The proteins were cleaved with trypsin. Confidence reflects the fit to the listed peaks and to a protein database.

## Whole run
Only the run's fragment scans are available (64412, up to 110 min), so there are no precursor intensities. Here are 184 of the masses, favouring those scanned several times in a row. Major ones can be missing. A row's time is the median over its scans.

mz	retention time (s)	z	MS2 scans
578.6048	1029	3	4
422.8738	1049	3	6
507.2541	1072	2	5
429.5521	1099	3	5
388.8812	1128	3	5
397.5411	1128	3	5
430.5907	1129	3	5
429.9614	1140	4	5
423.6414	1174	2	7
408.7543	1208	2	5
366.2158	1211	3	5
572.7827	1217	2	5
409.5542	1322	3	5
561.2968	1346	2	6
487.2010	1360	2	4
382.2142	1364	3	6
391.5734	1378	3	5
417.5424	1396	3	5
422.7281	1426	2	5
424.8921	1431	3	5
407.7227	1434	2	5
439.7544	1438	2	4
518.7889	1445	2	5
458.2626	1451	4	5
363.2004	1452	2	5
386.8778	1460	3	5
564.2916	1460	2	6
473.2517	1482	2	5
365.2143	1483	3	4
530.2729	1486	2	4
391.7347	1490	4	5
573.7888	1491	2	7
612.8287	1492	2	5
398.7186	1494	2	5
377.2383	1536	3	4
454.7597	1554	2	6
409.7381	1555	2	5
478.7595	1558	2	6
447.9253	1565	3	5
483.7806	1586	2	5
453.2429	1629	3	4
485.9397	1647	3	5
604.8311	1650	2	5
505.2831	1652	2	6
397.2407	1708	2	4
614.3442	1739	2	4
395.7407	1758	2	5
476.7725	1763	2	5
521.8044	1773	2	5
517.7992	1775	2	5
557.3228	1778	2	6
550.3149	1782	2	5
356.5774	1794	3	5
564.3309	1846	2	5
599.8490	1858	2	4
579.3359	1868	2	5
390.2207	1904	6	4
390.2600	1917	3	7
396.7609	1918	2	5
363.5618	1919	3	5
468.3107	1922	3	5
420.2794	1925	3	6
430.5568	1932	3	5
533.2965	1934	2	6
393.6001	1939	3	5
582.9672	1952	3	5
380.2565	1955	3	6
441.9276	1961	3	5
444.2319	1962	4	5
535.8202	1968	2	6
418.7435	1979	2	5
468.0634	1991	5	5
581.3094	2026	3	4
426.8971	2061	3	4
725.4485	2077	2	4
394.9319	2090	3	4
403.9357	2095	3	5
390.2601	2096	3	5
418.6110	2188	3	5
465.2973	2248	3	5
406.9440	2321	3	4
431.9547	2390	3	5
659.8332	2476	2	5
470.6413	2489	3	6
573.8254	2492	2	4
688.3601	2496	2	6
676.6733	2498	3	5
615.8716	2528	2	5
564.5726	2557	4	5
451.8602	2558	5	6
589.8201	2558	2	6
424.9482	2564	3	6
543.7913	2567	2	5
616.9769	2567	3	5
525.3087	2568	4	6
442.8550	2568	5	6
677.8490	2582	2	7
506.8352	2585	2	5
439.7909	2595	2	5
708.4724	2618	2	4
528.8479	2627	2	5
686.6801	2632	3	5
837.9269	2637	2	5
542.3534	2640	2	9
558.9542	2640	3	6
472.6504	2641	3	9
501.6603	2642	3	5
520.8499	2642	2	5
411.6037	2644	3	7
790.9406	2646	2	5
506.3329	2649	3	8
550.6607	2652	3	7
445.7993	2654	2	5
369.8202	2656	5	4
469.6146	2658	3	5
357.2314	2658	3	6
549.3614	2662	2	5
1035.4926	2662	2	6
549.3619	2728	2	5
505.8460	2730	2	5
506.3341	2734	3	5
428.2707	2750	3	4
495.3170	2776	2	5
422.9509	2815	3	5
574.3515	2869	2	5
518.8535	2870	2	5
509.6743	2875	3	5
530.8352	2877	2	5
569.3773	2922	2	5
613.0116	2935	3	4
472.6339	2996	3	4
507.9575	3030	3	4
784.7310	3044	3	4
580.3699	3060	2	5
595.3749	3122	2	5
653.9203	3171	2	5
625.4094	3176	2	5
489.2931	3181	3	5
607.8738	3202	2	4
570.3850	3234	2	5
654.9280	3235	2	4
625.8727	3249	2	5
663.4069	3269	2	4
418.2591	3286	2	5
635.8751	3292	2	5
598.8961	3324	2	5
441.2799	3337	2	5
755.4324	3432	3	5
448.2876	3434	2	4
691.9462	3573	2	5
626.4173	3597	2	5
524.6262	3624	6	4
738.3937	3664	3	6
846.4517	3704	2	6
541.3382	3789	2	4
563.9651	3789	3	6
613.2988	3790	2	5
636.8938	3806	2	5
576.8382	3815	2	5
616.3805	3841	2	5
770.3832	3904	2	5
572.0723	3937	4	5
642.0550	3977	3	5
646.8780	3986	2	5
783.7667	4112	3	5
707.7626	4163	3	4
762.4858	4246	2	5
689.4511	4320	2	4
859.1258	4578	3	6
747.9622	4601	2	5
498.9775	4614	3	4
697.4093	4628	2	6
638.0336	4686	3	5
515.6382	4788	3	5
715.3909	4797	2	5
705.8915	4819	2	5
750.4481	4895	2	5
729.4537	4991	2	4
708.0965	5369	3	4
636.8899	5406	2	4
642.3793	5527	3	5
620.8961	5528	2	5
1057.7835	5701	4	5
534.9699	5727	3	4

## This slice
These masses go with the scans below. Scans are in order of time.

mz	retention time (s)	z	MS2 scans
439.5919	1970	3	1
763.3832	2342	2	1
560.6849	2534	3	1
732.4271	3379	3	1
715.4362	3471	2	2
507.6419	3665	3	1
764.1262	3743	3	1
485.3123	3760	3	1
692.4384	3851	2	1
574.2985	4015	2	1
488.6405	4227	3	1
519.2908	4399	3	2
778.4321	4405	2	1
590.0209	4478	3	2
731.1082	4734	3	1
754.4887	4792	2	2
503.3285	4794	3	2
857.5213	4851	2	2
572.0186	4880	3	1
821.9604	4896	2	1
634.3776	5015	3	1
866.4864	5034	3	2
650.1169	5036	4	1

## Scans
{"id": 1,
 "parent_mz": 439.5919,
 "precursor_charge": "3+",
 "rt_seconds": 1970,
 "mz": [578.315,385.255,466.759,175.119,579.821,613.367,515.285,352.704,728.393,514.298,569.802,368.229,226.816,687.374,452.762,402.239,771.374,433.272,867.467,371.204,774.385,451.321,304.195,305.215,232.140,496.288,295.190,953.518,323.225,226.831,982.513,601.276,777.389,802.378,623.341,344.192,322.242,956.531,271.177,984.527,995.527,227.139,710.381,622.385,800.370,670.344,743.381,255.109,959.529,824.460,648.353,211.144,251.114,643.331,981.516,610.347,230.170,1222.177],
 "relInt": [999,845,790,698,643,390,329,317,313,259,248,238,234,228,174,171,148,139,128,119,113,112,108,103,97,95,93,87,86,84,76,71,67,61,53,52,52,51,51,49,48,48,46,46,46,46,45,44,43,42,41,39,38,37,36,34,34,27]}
Candidates:
1) (+304.21)-QRDVEPIR (0.99)
Annotation: {"175.119": "y1+", "211.144": "int(PI)", "271.177": "y2-NH3+", "295.190": "b2++", "305.215": "cleaved tag", "344.192": "b3-NH3++", "352.704": "b3++", "368.229": "y3-NH3+", "371.204": "int(RDV)", "385.255": "y3+", "402.239": "b4++", "433.272": "b1+", "466.759": "b5++", "496.288": "y4-H2O+", "514.298": "y4+", "515.285": "b6++", "613.367": "y5+", "687.374": "b3-NH3+", "710.381": "y6-H2O+", "728.393": "y6+", "867.467": "y7-NH3+"}

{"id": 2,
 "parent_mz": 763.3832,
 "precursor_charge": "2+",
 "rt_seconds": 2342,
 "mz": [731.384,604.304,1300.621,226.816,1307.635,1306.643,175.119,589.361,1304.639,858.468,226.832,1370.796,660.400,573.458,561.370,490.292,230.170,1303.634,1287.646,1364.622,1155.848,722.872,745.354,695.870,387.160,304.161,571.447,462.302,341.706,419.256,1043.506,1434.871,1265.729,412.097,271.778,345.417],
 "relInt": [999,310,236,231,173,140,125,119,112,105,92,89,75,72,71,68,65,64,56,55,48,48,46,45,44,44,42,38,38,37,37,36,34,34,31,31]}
Candidates:
1) (+304.21)-NAVAM(+15.99)DSLNDR (0.99)
Annotation: {"175.119": "y1+", "387.160": "y3-NH3+", "419.256": "b1+", "462.302": "a2+", "490.292": "b2+", "561.370": "a3+", "589.361": "b3+", "604.304": "y5+", "660.400": "b4+", "731.384": "precursor-CH4SO++", "858.468": "b6-CH4SO+", "1043.506": "y10-CH4SO+", "1287.646": "b10-CH4SO+"}

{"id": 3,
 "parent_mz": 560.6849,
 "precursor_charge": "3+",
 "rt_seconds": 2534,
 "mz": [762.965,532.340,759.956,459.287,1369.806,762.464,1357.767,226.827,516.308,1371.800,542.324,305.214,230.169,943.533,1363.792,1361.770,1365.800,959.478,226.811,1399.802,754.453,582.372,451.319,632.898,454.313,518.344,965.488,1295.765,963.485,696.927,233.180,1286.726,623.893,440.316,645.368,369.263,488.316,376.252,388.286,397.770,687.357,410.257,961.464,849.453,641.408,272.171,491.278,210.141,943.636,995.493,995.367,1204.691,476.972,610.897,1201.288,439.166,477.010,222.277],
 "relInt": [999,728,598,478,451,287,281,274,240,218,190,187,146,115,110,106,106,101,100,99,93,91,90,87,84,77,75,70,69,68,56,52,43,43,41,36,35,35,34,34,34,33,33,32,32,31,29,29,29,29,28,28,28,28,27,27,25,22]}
Candidates:
1) (+304.21)-K(+304.21)GLQQTQIR (0.90)
Annotation: {"305.214": "cleaved tag", "369.263": "b1++", "397.770": "b2++", "454.313": "b3++", "518.344": "b4++", "582.372": "b5++", "623.893": "b6-H2O++", "632.898": "b6++", "645.368": "y5+", "696.927": "b7++", "943.533": "y8+"}

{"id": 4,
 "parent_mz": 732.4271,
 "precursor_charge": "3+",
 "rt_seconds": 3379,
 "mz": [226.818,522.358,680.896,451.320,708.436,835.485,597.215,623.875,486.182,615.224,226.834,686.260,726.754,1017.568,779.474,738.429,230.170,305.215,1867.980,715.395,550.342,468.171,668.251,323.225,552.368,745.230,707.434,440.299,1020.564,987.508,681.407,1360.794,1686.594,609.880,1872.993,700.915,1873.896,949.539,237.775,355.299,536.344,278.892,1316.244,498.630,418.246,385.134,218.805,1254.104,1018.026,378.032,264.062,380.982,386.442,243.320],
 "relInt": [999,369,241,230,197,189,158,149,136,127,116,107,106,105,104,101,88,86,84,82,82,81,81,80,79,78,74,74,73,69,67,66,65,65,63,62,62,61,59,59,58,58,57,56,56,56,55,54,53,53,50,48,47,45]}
Candidates:
1) (+304.21)-K(+304.21)AAGYFNPGETK(+304.21) (0.99)
Annotation: {"305.215": "cleaved tag", "418.246": "y5++", "440.299": "b3++", "451.320": "y1+", "550.342": "b5++", "552.368": "y2+", "623.875": "b6++", "680.896": "b7++", "681.407": "y3+", "726.754": "precursor-NH3+++", "738.429": "y4+", "835.485": "y5+", "1360.794": "b7+"}

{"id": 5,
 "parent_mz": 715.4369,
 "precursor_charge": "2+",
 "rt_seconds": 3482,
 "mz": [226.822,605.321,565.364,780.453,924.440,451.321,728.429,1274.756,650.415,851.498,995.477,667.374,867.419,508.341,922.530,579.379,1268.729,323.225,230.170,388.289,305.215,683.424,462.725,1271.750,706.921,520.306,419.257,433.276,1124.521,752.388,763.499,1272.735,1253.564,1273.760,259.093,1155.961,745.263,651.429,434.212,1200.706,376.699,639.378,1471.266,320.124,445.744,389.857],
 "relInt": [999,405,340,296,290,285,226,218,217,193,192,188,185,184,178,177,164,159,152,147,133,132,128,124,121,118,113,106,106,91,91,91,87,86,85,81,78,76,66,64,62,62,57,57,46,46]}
Candidates:
1) (+304.21)-NTFIAAGK(+304.21) (0.99)
Annotation: {"305.215": "cleaved tag", "419.257": "b1+", "451.321": "y1+", "508.341": "y2+", "520.306": "b2+", "579.379": "y3+", "639.378": "a3+", "650.415": "y4+", "667.374": "b3+", "706.921": "precursor-NH3++", "763.499": "y5+", "780.453": "b4+", "851.498": "b5+", "922.530": "b6+"}

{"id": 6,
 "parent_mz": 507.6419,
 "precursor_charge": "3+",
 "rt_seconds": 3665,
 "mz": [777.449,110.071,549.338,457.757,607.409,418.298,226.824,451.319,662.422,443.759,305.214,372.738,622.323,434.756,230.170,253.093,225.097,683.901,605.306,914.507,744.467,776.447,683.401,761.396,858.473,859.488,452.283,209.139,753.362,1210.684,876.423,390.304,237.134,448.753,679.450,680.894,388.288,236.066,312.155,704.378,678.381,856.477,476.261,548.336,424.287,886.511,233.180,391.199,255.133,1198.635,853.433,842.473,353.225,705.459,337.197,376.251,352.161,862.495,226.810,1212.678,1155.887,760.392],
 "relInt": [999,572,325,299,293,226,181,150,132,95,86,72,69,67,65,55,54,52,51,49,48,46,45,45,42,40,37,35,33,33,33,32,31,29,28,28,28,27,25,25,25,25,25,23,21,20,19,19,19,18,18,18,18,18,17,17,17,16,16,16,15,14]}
Candidates:
1) (+304.21)-LMIDHVGK(+304.21) (0.99)
Annotation: {"110.071": "imm. H", "209.139": "int(HV-CO)", "225.097": "int(DH-CO)", "237.134": "int(HV)", "253.093": "int(DH)", "305.214": "cleaved tag", "352.161": "int(DHV)", "372.738": "y4++", "390.304": "a1+", "418.298": "b1+", "448.753": "b5-H2O++", "451.319": "y1+", "457.757": "b5++", "549.338": "b2+", "607.409": "y3+", "662.422": "b3+", "744.467": "y4+", "777.449": "b4+", "842.473": "y5-NH3+", "859.488": "y5+", "886.511": "a5+", "914.507": "b5+"}

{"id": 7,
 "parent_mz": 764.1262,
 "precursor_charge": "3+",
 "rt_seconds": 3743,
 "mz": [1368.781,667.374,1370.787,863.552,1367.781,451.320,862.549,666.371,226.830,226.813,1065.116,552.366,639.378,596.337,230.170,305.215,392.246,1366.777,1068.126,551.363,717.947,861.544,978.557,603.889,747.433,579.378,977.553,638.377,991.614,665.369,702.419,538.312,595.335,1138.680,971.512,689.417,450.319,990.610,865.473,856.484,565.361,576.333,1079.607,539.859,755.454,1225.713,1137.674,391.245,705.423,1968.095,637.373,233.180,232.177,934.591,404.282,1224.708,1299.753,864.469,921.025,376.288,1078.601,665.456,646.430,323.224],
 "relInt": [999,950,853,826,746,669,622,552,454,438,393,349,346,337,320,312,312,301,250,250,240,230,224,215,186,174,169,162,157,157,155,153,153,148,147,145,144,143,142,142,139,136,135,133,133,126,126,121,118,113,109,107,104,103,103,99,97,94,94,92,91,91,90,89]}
Candidates:
1) (+304.21)-VLK(+304.21)EQIN(+0.98)QYNK(+304.21) (0.75)
Annotation: {"305.215": "cleaved tag", "376.288": "a1+", "404.282": "b1+", "451.320": "y1+", "539.859": "b4++", "565.361": "y2+", "603.889": "b5++", "717.947": "b7++", "856.484": "y4+", "971.512": "y5+"}

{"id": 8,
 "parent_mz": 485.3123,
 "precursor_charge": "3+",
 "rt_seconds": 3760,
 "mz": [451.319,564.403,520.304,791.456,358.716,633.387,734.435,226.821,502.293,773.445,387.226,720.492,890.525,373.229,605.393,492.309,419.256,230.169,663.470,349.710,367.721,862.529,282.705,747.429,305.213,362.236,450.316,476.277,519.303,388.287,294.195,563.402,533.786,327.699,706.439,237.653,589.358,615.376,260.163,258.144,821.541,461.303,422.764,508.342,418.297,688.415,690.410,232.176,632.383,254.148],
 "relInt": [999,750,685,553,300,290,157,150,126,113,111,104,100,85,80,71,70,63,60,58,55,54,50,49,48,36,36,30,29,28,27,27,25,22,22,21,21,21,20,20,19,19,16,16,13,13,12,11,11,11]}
Candidates:
1) (+304.21)-GGTLTGVIK(+304.21) (0.99)
Annotation: {"258.144": "int(TGV)", "282.705": "y2++", "305.213": "cleaved tag", "362.236": "b1+", "419.256": "b2+", "451.319": "y1+", "492.309": "a3+", "502.293": "b3-H2O+", "520.304": "b3+", "564.403": "y2+", "605.393": "a4+", "615.376": "b4-H2O+", "633.387": "b4+", "663.470": "y3+", "706.439": "a5+", "720.492": "y4+", "734.435": "b5+", "773.445": "b6-H2O+", "791.456": "b6+", "821.541": "y5+", "862.529": "a7+", "890.525": "b7+"}

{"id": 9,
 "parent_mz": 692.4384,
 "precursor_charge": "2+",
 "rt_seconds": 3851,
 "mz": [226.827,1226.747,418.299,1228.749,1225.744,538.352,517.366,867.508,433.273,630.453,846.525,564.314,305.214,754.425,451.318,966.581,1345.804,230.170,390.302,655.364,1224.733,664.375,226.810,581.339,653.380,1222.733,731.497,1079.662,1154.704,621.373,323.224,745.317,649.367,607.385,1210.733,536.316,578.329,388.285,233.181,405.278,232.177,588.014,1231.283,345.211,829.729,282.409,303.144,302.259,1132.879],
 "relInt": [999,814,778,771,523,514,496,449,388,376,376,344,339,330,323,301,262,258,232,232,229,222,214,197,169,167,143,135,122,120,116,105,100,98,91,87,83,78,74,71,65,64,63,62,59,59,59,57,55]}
Candidates:
1) (+304.21)-LVLTDSK(+304.21) (0.99)
Annotation: {"305.214": "cleaved tag", "390.302": "a1+", "418.299": "b1+", "451.318": "y1+", "517.366": "b2+", "538.352": "y2+", "630.453": "b3+", "653.380": "y3+", "731.497": "b4+", "754.425": "y4+", "846.525": "b5+", "867.508": "y5+", "966.581": "y6+"}

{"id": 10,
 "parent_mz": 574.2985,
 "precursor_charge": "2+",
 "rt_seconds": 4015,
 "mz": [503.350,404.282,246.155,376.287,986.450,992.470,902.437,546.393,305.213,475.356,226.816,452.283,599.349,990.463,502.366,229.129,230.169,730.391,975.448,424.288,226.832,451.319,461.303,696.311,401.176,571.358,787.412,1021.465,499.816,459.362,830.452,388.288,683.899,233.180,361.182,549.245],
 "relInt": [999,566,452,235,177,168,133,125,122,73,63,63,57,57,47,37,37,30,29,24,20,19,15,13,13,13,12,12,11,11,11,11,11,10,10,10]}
Candidates:
1) (+304.21)-FFMGDAR (0.99)
Annotation: {"229.129": "y2-NH3+", "246.155": "y2+", "305.213": "cleaved tag", "361.182": "y3+", "401.176": "y4-NH3+", "424.288": "a1+", "452.283": "b1+", "549.245": "y5+", "571.358": "a2+", "599.349": "b2+", "696.311": "y6+", "730.391": "b3+", "787.412": "b4+", "902.437": "b5+"}

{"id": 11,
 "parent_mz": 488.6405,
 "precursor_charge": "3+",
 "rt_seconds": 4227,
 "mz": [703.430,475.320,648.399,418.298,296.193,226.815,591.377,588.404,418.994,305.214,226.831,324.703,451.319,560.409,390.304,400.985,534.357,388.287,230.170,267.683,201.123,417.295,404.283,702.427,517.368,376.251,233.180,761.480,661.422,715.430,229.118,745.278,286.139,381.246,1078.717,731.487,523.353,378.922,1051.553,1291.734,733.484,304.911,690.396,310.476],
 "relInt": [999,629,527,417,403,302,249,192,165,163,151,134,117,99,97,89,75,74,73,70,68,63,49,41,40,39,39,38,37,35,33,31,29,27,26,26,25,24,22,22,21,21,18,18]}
Candidates:
1) (+304.21)-IGIDLGGT(-18.01)K(+304.21) (0.85)
Annotation: {"201.123": "int(ID-CO)", "229.118": "int(ID)", "267.683": "y2++", "286.139": "int(GID)", "296.193": "y3++", "305.214": "cleaved tag", "324.703": "y4++", "381.246": "y5++", "390.304": "a1+", "418.298": "b1+", "451.319": "y1+", "475.320": "b2+", "534.357": "y2+", "560.409": "a3+", "588.404": "b3+", "591.377": "y3+", "648.399": "y4+", "703.430": "b4+", "761.480": "y5+"}

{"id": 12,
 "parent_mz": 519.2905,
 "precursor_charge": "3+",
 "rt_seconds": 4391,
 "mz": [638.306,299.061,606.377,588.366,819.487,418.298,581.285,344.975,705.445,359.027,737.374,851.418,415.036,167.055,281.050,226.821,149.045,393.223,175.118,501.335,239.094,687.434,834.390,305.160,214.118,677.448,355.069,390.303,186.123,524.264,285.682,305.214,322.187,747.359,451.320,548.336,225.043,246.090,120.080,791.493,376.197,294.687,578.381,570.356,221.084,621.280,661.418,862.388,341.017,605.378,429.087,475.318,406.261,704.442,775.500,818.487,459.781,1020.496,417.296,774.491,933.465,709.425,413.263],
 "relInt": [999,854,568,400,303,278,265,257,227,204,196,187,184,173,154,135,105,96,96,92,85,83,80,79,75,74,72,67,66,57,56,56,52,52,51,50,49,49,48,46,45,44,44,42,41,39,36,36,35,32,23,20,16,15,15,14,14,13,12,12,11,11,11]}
Candidates:
1) (+304.21)-ITSVNVGGMAFR (0.99)
Annotation: {"120.080": "imm. F", "175.118": "y1+", "186.123": "int(VN-CO)", "214.118": "int(VN)", "246.090": "int(GGM)", "305.160": "y2-NH3+", "305.214": "cleaved tag", "322.187": "y2+", "376.197": "y3-NH3+", "390.303": "a1+", "393.223": "y3+", "418.298": "b1+", "501.335": "b2-H2O+", "524.264": "y4+", "578.381": "a3+", "581.285": "y5+", "588.366": "b3-H2O+", "606.377": "b3+", "621.280": "y6-NH3+", "638.306": "y6+", "677.448": "a4+", "687.434": "b4-H2O+", "705.445": "b4+", "737.374": "y7+", "791.493": "a5+", "819.487": "b5+", "834.390": "y8-NH3+", "851.418": "y8+", "933.465": "y9-NH3+", "1020.496": "y10-NH3+"}

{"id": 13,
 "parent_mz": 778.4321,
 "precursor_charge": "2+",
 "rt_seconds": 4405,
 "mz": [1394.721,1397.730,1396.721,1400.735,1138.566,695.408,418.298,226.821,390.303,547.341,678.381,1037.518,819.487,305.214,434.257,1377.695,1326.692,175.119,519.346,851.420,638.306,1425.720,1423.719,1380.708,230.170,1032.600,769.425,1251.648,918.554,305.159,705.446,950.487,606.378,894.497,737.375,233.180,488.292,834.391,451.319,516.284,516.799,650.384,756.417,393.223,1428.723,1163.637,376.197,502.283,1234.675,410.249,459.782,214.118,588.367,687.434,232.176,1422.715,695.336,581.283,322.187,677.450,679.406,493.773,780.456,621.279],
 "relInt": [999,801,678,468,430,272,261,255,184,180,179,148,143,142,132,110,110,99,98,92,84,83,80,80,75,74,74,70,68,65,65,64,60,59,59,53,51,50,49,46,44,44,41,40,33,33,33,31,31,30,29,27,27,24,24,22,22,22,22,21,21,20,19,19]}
The same neutral mass as scan 12, in a different charge state and at about the same time. Shared peaks include that scan's b5+, y1+, y2+, y3+, y5+, y6+, y7+ and y8+.
Candidates:
1) (+304.21)-ITSVNVGGMAFR (0.99)
Annotation: {"175.119": "y1+", "214.118": "int(VGG)", "305.159": "y2-NH3+", "305.214": "cleaved tag", "322.187": "y2+", "376.197": "y3-NH3+", "390.303": "a1+", "393.223": "y3+", "418.298": "b1+", "519.346": "b2+", "581.283": "y5+", "588.367": "b3-H2O+", "606.378": "b3+", "621.279": "y6-NH3+", "638.306": "y6+", "677.450": "a4+", "687.434": "b4-H2O+", "705.446": "b4+", "737.375": "y7+", "769.425": "precursor-H2O++", "819.487": "b5+", "834.391": "y8-NH3+", "851.420": "y8+", "918.554": "b6+", "950.487": "y9+", "1032.600": "b8+", "1037.518": "y10+", "1138.566": "y11+", "1163.637": "b9+", "1234.675": "b10+"}

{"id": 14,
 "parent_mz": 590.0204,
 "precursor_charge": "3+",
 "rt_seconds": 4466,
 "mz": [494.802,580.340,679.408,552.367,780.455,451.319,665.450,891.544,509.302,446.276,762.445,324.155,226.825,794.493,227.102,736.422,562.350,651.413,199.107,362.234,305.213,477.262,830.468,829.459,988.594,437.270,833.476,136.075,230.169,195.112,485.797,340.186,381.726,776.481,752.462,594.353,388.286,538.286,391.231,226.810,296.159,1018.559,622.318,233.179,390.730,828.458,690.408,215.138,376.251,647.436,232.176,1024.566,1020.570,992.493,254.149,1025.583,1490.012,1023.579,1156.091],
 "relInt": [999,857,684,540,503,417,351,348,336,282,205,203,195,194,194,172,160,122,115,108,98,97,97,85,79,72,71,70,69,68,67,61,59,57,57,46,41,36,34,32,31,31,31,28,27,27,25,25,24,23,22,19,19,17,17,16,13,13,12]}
Candidates:
1) (+304.21)-GFAVTPPELTK(+304.21) (0.99)
Annotation: {"195.112": "int(PP)", "199.107": "int(TP)", "215.138": "int(LT)", "227.102": "int(PE)", "296.159": "int(TPP)", "305.213": "cleaved tag", "324.155": "int(PPE)", "340.186": "int(PEL)", "362.234": "b1+", "437.270": "y5-H2O++", "446.276": "y5++", "451.319": "y1+", "485.797": "y6-H2O++", "494.802": "y6++", "509.302": "b2+", "538.286": "int(PPELT)", "552.367": "y2+", "580.340": "b3+", "647.436": "y3-H2O+", "651.413": "a4+", "665.450": "y3+", "679.408": "b4+", "752.462": "a5+", "762.445": "b5-H2O+", "776.481": "y4-H2O+", "780.455": "b5+", "794.493": "y4+", "891.544": "y5+", "988.594": "y6+"}

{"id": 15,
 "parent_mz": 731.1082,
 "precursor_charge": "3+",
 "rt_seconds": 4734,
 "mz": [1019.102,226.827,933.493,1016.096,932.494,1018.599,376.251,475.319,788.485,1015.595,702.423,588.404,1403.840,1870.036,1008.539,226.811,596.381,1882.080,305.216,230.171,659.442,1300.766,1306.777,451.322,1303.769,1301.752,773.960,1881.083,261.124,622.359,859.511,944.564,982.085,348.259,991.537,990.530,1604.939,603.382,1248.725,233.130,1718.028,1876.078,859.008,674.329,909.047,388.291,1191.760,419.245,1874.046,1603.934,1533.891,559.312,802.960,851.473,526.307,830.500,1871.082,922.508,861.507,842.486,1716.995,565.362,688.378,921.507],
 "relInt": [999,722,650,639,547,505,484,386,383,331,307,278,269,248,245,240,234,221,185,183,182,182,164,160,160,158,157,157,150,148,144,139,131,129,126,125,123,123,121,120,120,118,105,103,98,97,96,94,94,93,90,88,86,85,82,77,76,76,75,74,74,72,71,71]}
Candidates:
1) (+304.21)-AVLAEPDK(+304.21)NLLLMR (0.99)
Annotation: {"305.216": "cleaved tag", "348.259": "a1+", "376.251": "b1+", "419.245": "y3+", "475.319": "b2+", "588.404": "b3+", "596.381": "y7++", "659.442": "b4+", "702.423": "y9++", "773.960": "b9++", "788.485": "b5+", "830.500": "b10++", "859.008": "y12++", "859.511": "y12++ iso1", "1191.760": "y7+", "1306.777": "y8+", "1403.840": "y9+", "1603.934": "y11+", "1604.939": "y11+ iso1", "1716.995": "y12+"}
Probably co-isolated: (+304.21)-SVMIDASHLPFAQNISR (3+), giving b3+ 622.359, y6+ 688.378, b6+ 921.507, y8+ 932.494, b7+ 1008.539

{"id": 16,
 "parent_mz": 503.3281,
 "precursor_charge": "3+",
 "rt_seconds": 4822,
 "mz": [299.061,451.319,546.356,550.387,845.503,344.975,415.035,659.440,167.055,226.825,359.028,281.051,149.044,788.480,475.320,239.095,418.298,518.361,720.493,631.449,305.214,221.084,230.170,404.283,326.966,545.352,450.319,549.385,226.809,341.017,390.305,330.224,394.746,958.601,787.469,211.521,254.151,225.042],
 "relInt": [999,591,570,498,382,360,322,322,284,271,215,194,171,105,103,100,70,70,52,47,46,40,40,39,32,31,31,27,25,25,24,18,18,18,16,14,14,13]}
Candidates:
1) (+304.21)-LGAIEGIVK(+304.21) (0.99)
Annotation: {"305.214": "cleaved tag", "390.305": "a1+", "418.298": "b1+", "451.319": "y1+", "475.320": "b2+", "518.361": "a3+", "546.356": "b3+", "550.387": "y2+", "631.449": "a4+", "659.440": "b4+", "720.493": "y4+", "788.480": "b5+", "845.503": "b6+"}

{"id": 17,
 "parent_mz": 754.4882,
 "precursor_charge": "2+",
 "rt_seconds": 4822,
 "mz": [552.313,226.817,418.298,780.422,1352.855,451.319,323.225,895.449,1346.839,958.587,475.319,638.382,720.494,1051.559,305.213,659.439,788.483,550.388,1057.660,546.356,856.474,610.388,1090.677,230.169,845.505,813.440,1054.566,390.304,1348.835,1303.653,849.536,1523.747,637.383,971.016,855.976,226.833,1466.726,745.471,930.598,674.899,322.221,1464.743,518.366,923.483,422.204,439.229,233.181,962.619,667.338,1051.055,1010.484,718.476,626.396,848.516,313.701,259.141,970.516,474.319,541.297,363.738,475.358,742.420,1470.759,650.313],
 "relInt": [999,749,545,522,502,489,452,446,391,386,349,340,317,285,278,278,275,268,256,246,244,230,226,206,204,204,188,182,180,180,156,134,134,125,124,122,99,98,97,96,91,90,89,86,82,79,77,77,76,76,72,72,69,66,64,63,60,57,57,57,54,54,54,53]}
The same neutral mass as scan 16, at another charge and at about the same time. The peaks in common include that scan's b2+, b3+, b4+, b5+, b6+, y1+, y2+ and y4+.
Candidates:
1) (+304.21)-LGAIEGIVK(+304.21) (0.99)
Annotation: {"305.213": "cleaved tag", "390.304": "a1+", "418.298": "b1+", "451.319": "y1+", "475.319": "b2+", "518.366": "a3+", "546.356": "b3+", "550.388": "y2+", "659.439": "b4+", "720.494": "y4+", "788.483": "b5+", "845.505": "b6+", "849.536": "y5+", "930.598": "a7+", "958.587": "b7+", "962.619": "y6+", "1057.660": "b8+", "1090.677": "y8+"}

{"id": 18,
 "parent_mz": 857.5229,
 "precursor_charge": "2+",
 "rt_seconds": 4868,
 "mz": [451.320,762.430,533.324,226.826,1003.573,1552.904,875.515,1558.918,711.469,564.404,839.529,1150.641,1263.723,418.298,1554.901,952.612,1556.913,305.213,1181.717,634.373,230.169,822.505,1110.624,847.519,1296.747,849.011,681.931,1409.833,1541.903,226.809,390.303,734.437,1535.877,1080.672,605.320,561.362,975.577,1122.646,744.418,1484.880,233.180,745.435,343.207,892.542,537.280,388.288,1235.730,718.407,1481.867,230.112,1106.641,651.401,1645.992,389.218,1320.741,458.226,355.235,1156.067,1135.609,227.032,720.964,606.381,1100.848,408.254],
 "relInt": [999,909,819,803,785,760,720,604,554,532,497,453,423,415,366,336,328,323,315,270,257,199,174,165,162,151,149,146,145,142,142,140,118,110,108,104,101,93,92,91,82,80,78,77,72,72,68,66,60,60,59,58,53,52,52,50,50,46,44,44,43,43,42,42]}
Candidates:
1) (+304.21)-LDTQIQFLK(+304.21) (0.99)
Annotation: {"230.112": "int(TQ)", "305.213": "cleaved tag", "389.218": "int(IQF)", "390.303": "a1+", "418.298": "b1+", "451.320": "y1+", "458.226": "int(DTQI)", "533.324": "b2+", "564.404": "y2+", "606.381": "a3+", "634.373": "b3+", "711.469": "y3+", "734.437": "a4+", "744.418": "b4-H2O+", "762.430": "b4+", "822.505": "y4-NH3+", "839.529": "y4+", "847.519": "a5+", "849.011": "precursor-NH3++", "875.515": "b5+", "952.612": "y5+", "975.577": "a6+", "1003.573": "b6+", "1080.672": "y6+", "1122.646": "a7+", "1150.641": "b7+", "1181.717": "y7+", "1235.730": "a8+", "1263.723": "b8+", "1296.747": "y8+"}

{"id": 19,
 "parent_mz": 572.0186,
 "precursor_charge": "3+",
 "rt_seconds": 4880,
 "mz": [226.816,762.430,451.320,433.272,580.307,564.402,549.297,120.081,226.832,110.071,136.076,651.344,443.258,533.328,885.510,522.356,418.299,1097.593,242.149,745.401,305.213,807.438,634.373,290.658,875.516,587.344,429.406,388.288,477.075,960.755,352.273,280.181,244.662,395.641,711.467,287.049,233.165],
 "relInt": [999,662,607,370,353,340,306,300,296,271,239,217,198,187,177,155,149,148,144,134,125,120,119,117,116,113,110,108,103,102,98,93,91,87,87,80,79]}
The same neutral mass as scan 18, in a different charge state and at about the same time. The peaks in common include scan 18's b1+, b2+, b3+, b4+, b5+, y1+, y2+ and y3+.
Candidates:
1) (+304.21)-LDTQIQFLK(+304.21) (0.99)
Annotation: {"120.081": "imm. F", "305.213": "cleaved tag", "418.299": "b1+", "451.320": "y1+", "533.328": "b2+", "564.402": "y2+", "634.373": "b3+", "711.467": "y3+", "745.401": "b4-NH3+", "762.430": "b4+", "875.516": "b5+"}
Probably co-isolated: (+304.21)-AGM(+15.99)AVGLAGLFIEAHPDPEHAK(+304.21) (5+), giving b2+ 433.272, y2+ 522.356, b3+ 580.307, b4+ 651.344, b6+ 807.438, y5+ 885.510, y7+ 1097.593

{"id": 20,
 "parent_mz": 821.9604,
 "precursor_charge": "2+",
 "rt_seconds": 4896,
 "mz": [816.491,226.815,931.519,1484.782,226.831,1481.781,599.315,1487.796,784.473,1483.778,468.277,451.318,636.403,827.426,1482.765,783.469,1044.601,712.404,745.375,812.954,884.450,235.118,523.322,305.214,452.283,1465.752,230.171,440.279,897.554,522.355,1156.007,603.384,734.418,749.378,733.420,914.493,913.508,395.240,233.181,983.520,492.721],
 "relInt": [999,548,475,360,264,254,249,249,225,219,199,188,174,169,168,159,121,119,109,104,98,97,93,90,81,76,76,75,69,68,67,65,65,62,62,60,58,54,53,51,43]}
Candidates:
1) (+304.21)-YMIN(+0.98)GVLTLASR (0.99)
Annotation: {"305.214": "cleaved tag", "440.279": "a1+", "468.277": "b1+", "599.315": "b2+", "712.404": "b3+", "812.954": "precursor-H2O++", "816.491": "y8+", "827.426": "b4+", "884.450": "b5+", "913.508": "y9-H2O+", "914.493": "y9-NH3+", "931.519": "y9+", "983.520": "b6+", "1044.601": "y10+"}

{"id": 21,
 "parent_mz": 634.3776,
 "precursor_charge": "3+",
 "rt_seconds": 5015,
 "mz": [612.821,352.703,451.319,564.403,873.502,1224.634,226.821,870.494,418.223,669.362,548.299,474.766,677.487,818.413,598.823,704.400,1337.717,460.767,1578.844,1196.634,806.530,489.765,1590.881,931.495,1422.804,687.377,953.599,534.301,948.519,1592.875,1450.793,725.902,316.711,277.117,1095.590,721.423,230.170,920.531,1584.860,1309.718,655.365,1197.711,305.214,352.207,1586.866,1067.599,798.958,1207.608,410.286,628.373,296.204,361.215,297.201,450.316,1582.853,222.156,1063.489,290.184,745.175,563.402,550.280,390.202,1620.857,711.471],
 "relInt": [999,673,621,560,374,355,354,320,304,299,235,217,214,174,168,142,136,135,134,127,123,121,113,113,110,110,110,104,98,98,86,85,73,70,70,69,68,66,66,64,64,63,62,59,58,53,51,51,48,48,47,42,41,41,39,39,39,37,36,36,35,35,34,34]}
Candidates:
1) (+304.21)-RQDMIFEILK(+304.21) (0.99)
Annotation: {"277.117": "int(FE)", "305.214": "cleaved tag", "352.703": "b3++", "390.202": "int(IFE)", "418.223": "b4++", "451.319": "y1+", "474.766": "b5++", "548.299": "b6++", "564.403": "y2+", "612.821": "b7++", "628.373": "precursor-H2O+++", "669.362": "b8++", "677.487": "y3+", "687.377": "b3-NH3+", "704.400": "b3+", "725.902": "b9++", "806.530": "y4+", "818.413": "b4-NH3+", "920.531": "a5+", "931.495": "b5-NH3+", "948.519": "b5+", "953.599": "y5+", "1067.599": "a6+", "1095.590": "b6+", "1196.634": "a7+", "1197.711": "y7+", "1207.608": "b7-NH3+", "1224.634": "b7+", "1309.718": "a8+", "1337.717": "b8+", "1422.804": "y9-H2O+", "1450.793": "b9+"}

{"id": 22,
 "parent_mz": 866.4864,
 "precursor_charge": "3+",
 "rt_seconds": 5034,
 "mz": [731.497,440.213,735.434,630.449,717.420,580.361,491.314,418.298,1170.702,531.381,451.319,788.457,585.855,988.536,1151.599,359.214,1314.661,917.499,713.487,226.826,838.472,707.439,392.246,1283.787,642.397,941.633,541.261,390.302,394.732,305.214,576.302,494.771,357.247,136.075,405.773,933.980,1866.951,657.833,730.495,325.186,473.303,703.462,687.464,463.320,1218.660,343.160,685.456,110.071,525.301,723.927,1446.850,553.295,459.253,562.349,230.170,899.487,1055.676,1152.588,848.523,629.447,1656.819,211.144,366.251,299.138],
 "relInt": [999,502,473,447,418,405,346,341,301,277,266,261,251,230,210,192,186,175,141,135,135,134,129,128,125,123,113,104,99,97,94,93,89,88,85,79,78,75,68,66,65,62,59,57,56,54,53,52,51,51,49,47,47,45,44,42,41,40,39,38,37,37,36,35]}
Candidates:
1) (+304.21)-IIVTPINDIYYAEAHEK(+304.21) (0.99)
Annotation: {"110.071": "imm. H", "136.075": "imm. Y", "211.144": "int(PI)", "305.214": "cleaved tag", "325.186": "int(PIN)", "343.160": "int(IND)", "359.214": "y3++", "390.302": "a1+", "394.732": "y4++", "418.298": "b1+", "440.213": "int(PIND)", "451.319": "y1+", "459.253": "y5++", "494.771": "y6++", "531.381": "b2+", "553.295": "int(PINDI)", "562.349": "y2-H2O+", "576.302": "y7++", "580.361": "y2+", "630.449": "b3+", "657.833": "y8++", "713.487": "b4-H2O+", "717.420": "y3+", "731.497": "b4+", "788.457": "y4+", "899.487": "y5-H2O+", "917.499": "y5+", "933.980": "y13++", "941.633": "b6+", "988.536": "y6+", "1055.676": "b7+", "1151.599": "y7+", "1170.702": "b8+", "1283.787": "b9+", "1314.661": "y8+", "1446.850": "b10+", "1656.819": "y11+", "1866.951": "y13+"}

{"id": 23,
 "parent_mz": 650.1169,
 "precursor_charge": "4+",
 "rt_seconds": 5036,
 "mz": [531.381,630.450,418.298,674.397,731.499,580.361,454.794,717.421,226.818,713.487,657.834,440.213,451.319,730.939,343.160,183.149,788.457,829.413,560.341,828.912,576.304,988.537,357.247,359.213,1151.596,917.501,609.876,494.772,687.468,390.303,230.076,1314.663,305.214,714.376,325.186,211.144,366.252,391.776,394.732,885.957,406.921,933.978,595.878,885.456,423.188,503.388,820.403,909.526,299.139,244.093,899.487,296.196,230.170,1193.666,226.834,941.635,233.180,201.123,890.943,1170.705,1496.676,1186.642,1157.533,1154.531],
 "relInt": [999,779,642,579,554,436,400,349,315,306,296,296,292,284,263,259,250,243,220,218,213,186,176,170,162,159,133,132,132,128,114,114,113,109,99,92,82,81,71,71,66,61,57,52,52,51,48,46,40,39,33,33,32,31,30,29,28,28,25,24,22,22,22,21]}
Same neutral mass as scan 22, in a different charge state and at about the same time. Recurring here: scan 22's y5+, y6+, y6++, y7+, y7++, y8+, y8++ and y13++.
Candidates:
1) (+304.21)-IIVTPINDIYYAEAHEK(+304.21) (0.99)
Annotation: {"183.149": "int(PI-CO)", "201.123": "int(VT)", "211.144": "int(PI)", "230.076": "int(ND)", "305.214": "cleaved tag", "325.186": "int(PIN)", "343.160": "int(IND)", "359.213": "y3++", "390.303": "a1+", "394.732": "y4++", "418.298": "b1+", "440.213": "int(PIND)", "451.319": "y1+", "494.772": "y6++", "503.388": "a2+", "531.381": "b2+", "576.304": "y7++", "580.361": "y2+", "630.450": "b3+", "657.834": "y8++", "713.487": "b4-H2O+", "714.376": "y9++", "717.421": "y3+", "731.499": "b4+", "788.457": "y4+", "820.403": "y11-NH3++", "828.912": "y11++", "829.413": "y11++ iso1", "885.456": "y12++", "885.957": "y12++ iso1", "899.487": "y5-H2O+", "917.501": "y5+", "933.978": "y13++", "941.635": "b6+", "988.537": "y6+", "1151.596": "y7+", "1170.705": "b8+", "1314.663": "y8+"}

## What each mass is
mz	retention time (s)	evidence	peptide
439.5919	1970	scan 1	(+304.21)-QRDVEPIR
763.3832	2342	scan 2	(+304.21)-NAVAM(+15.99)DSLNDR
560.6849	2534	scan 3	(+304.21)-K(+304.21)GLQQTQIR
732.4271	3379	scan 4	(+304.21)-K(+304.21)AAGYFNPGETK(+304.21)
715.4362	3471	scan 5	(+304.21)-NTFIAAGK(+304.21)
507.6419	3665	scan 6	(+304.21)-LMIDHVGK(+304.21)
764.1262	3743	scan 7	(+304.21)-VLK(+304.21)EQIN(+0.98)QYNK(+304.21) (uncertain)
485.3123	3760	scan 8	(+304.21)-GGTLTGVIK(+304.21)
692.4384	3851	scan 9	(+304.21)-LVLTDSK(+304.21)
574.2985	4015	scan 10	(+304.21)-FFMGDAR
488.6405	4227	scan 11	(+304.21)-IGIDLGGT(-18.01)K(+304.21)
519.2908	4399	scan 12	(+304.21)-ITSVNVGGMAFR
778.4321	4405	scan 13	(+304.21)-ITSVNVGGMAFR
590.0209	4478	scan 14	(+304.21)-GFAVTPPELTK(+304.21)
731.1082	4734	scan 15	(+304.21)-AVLAEPDK(+304.21)NLLLMR
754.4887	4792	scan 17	(+304.21)-LGAIEGIVK(+304.21)
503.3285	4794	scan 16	(+304.21)-LGAIEGIVK(+304.21)
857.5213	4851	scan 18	(+304.21)-LDTQIQFLK(+304.21)
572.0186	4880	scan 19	(+304.21)-LDTQIQFLK(+304.21)
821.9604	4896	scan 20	(+304.21)-YMIN(+0.98)GVLTLASR
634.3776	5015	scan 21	(+304.21)-RQDMIFEILK(+304.21)
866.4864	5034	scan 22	(+304.21)-IIVTPINDIYYAEAHEK(+304.21)
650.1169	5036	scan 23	(+304.21)-IIVTPINDIYYAEAHEK(+304.21)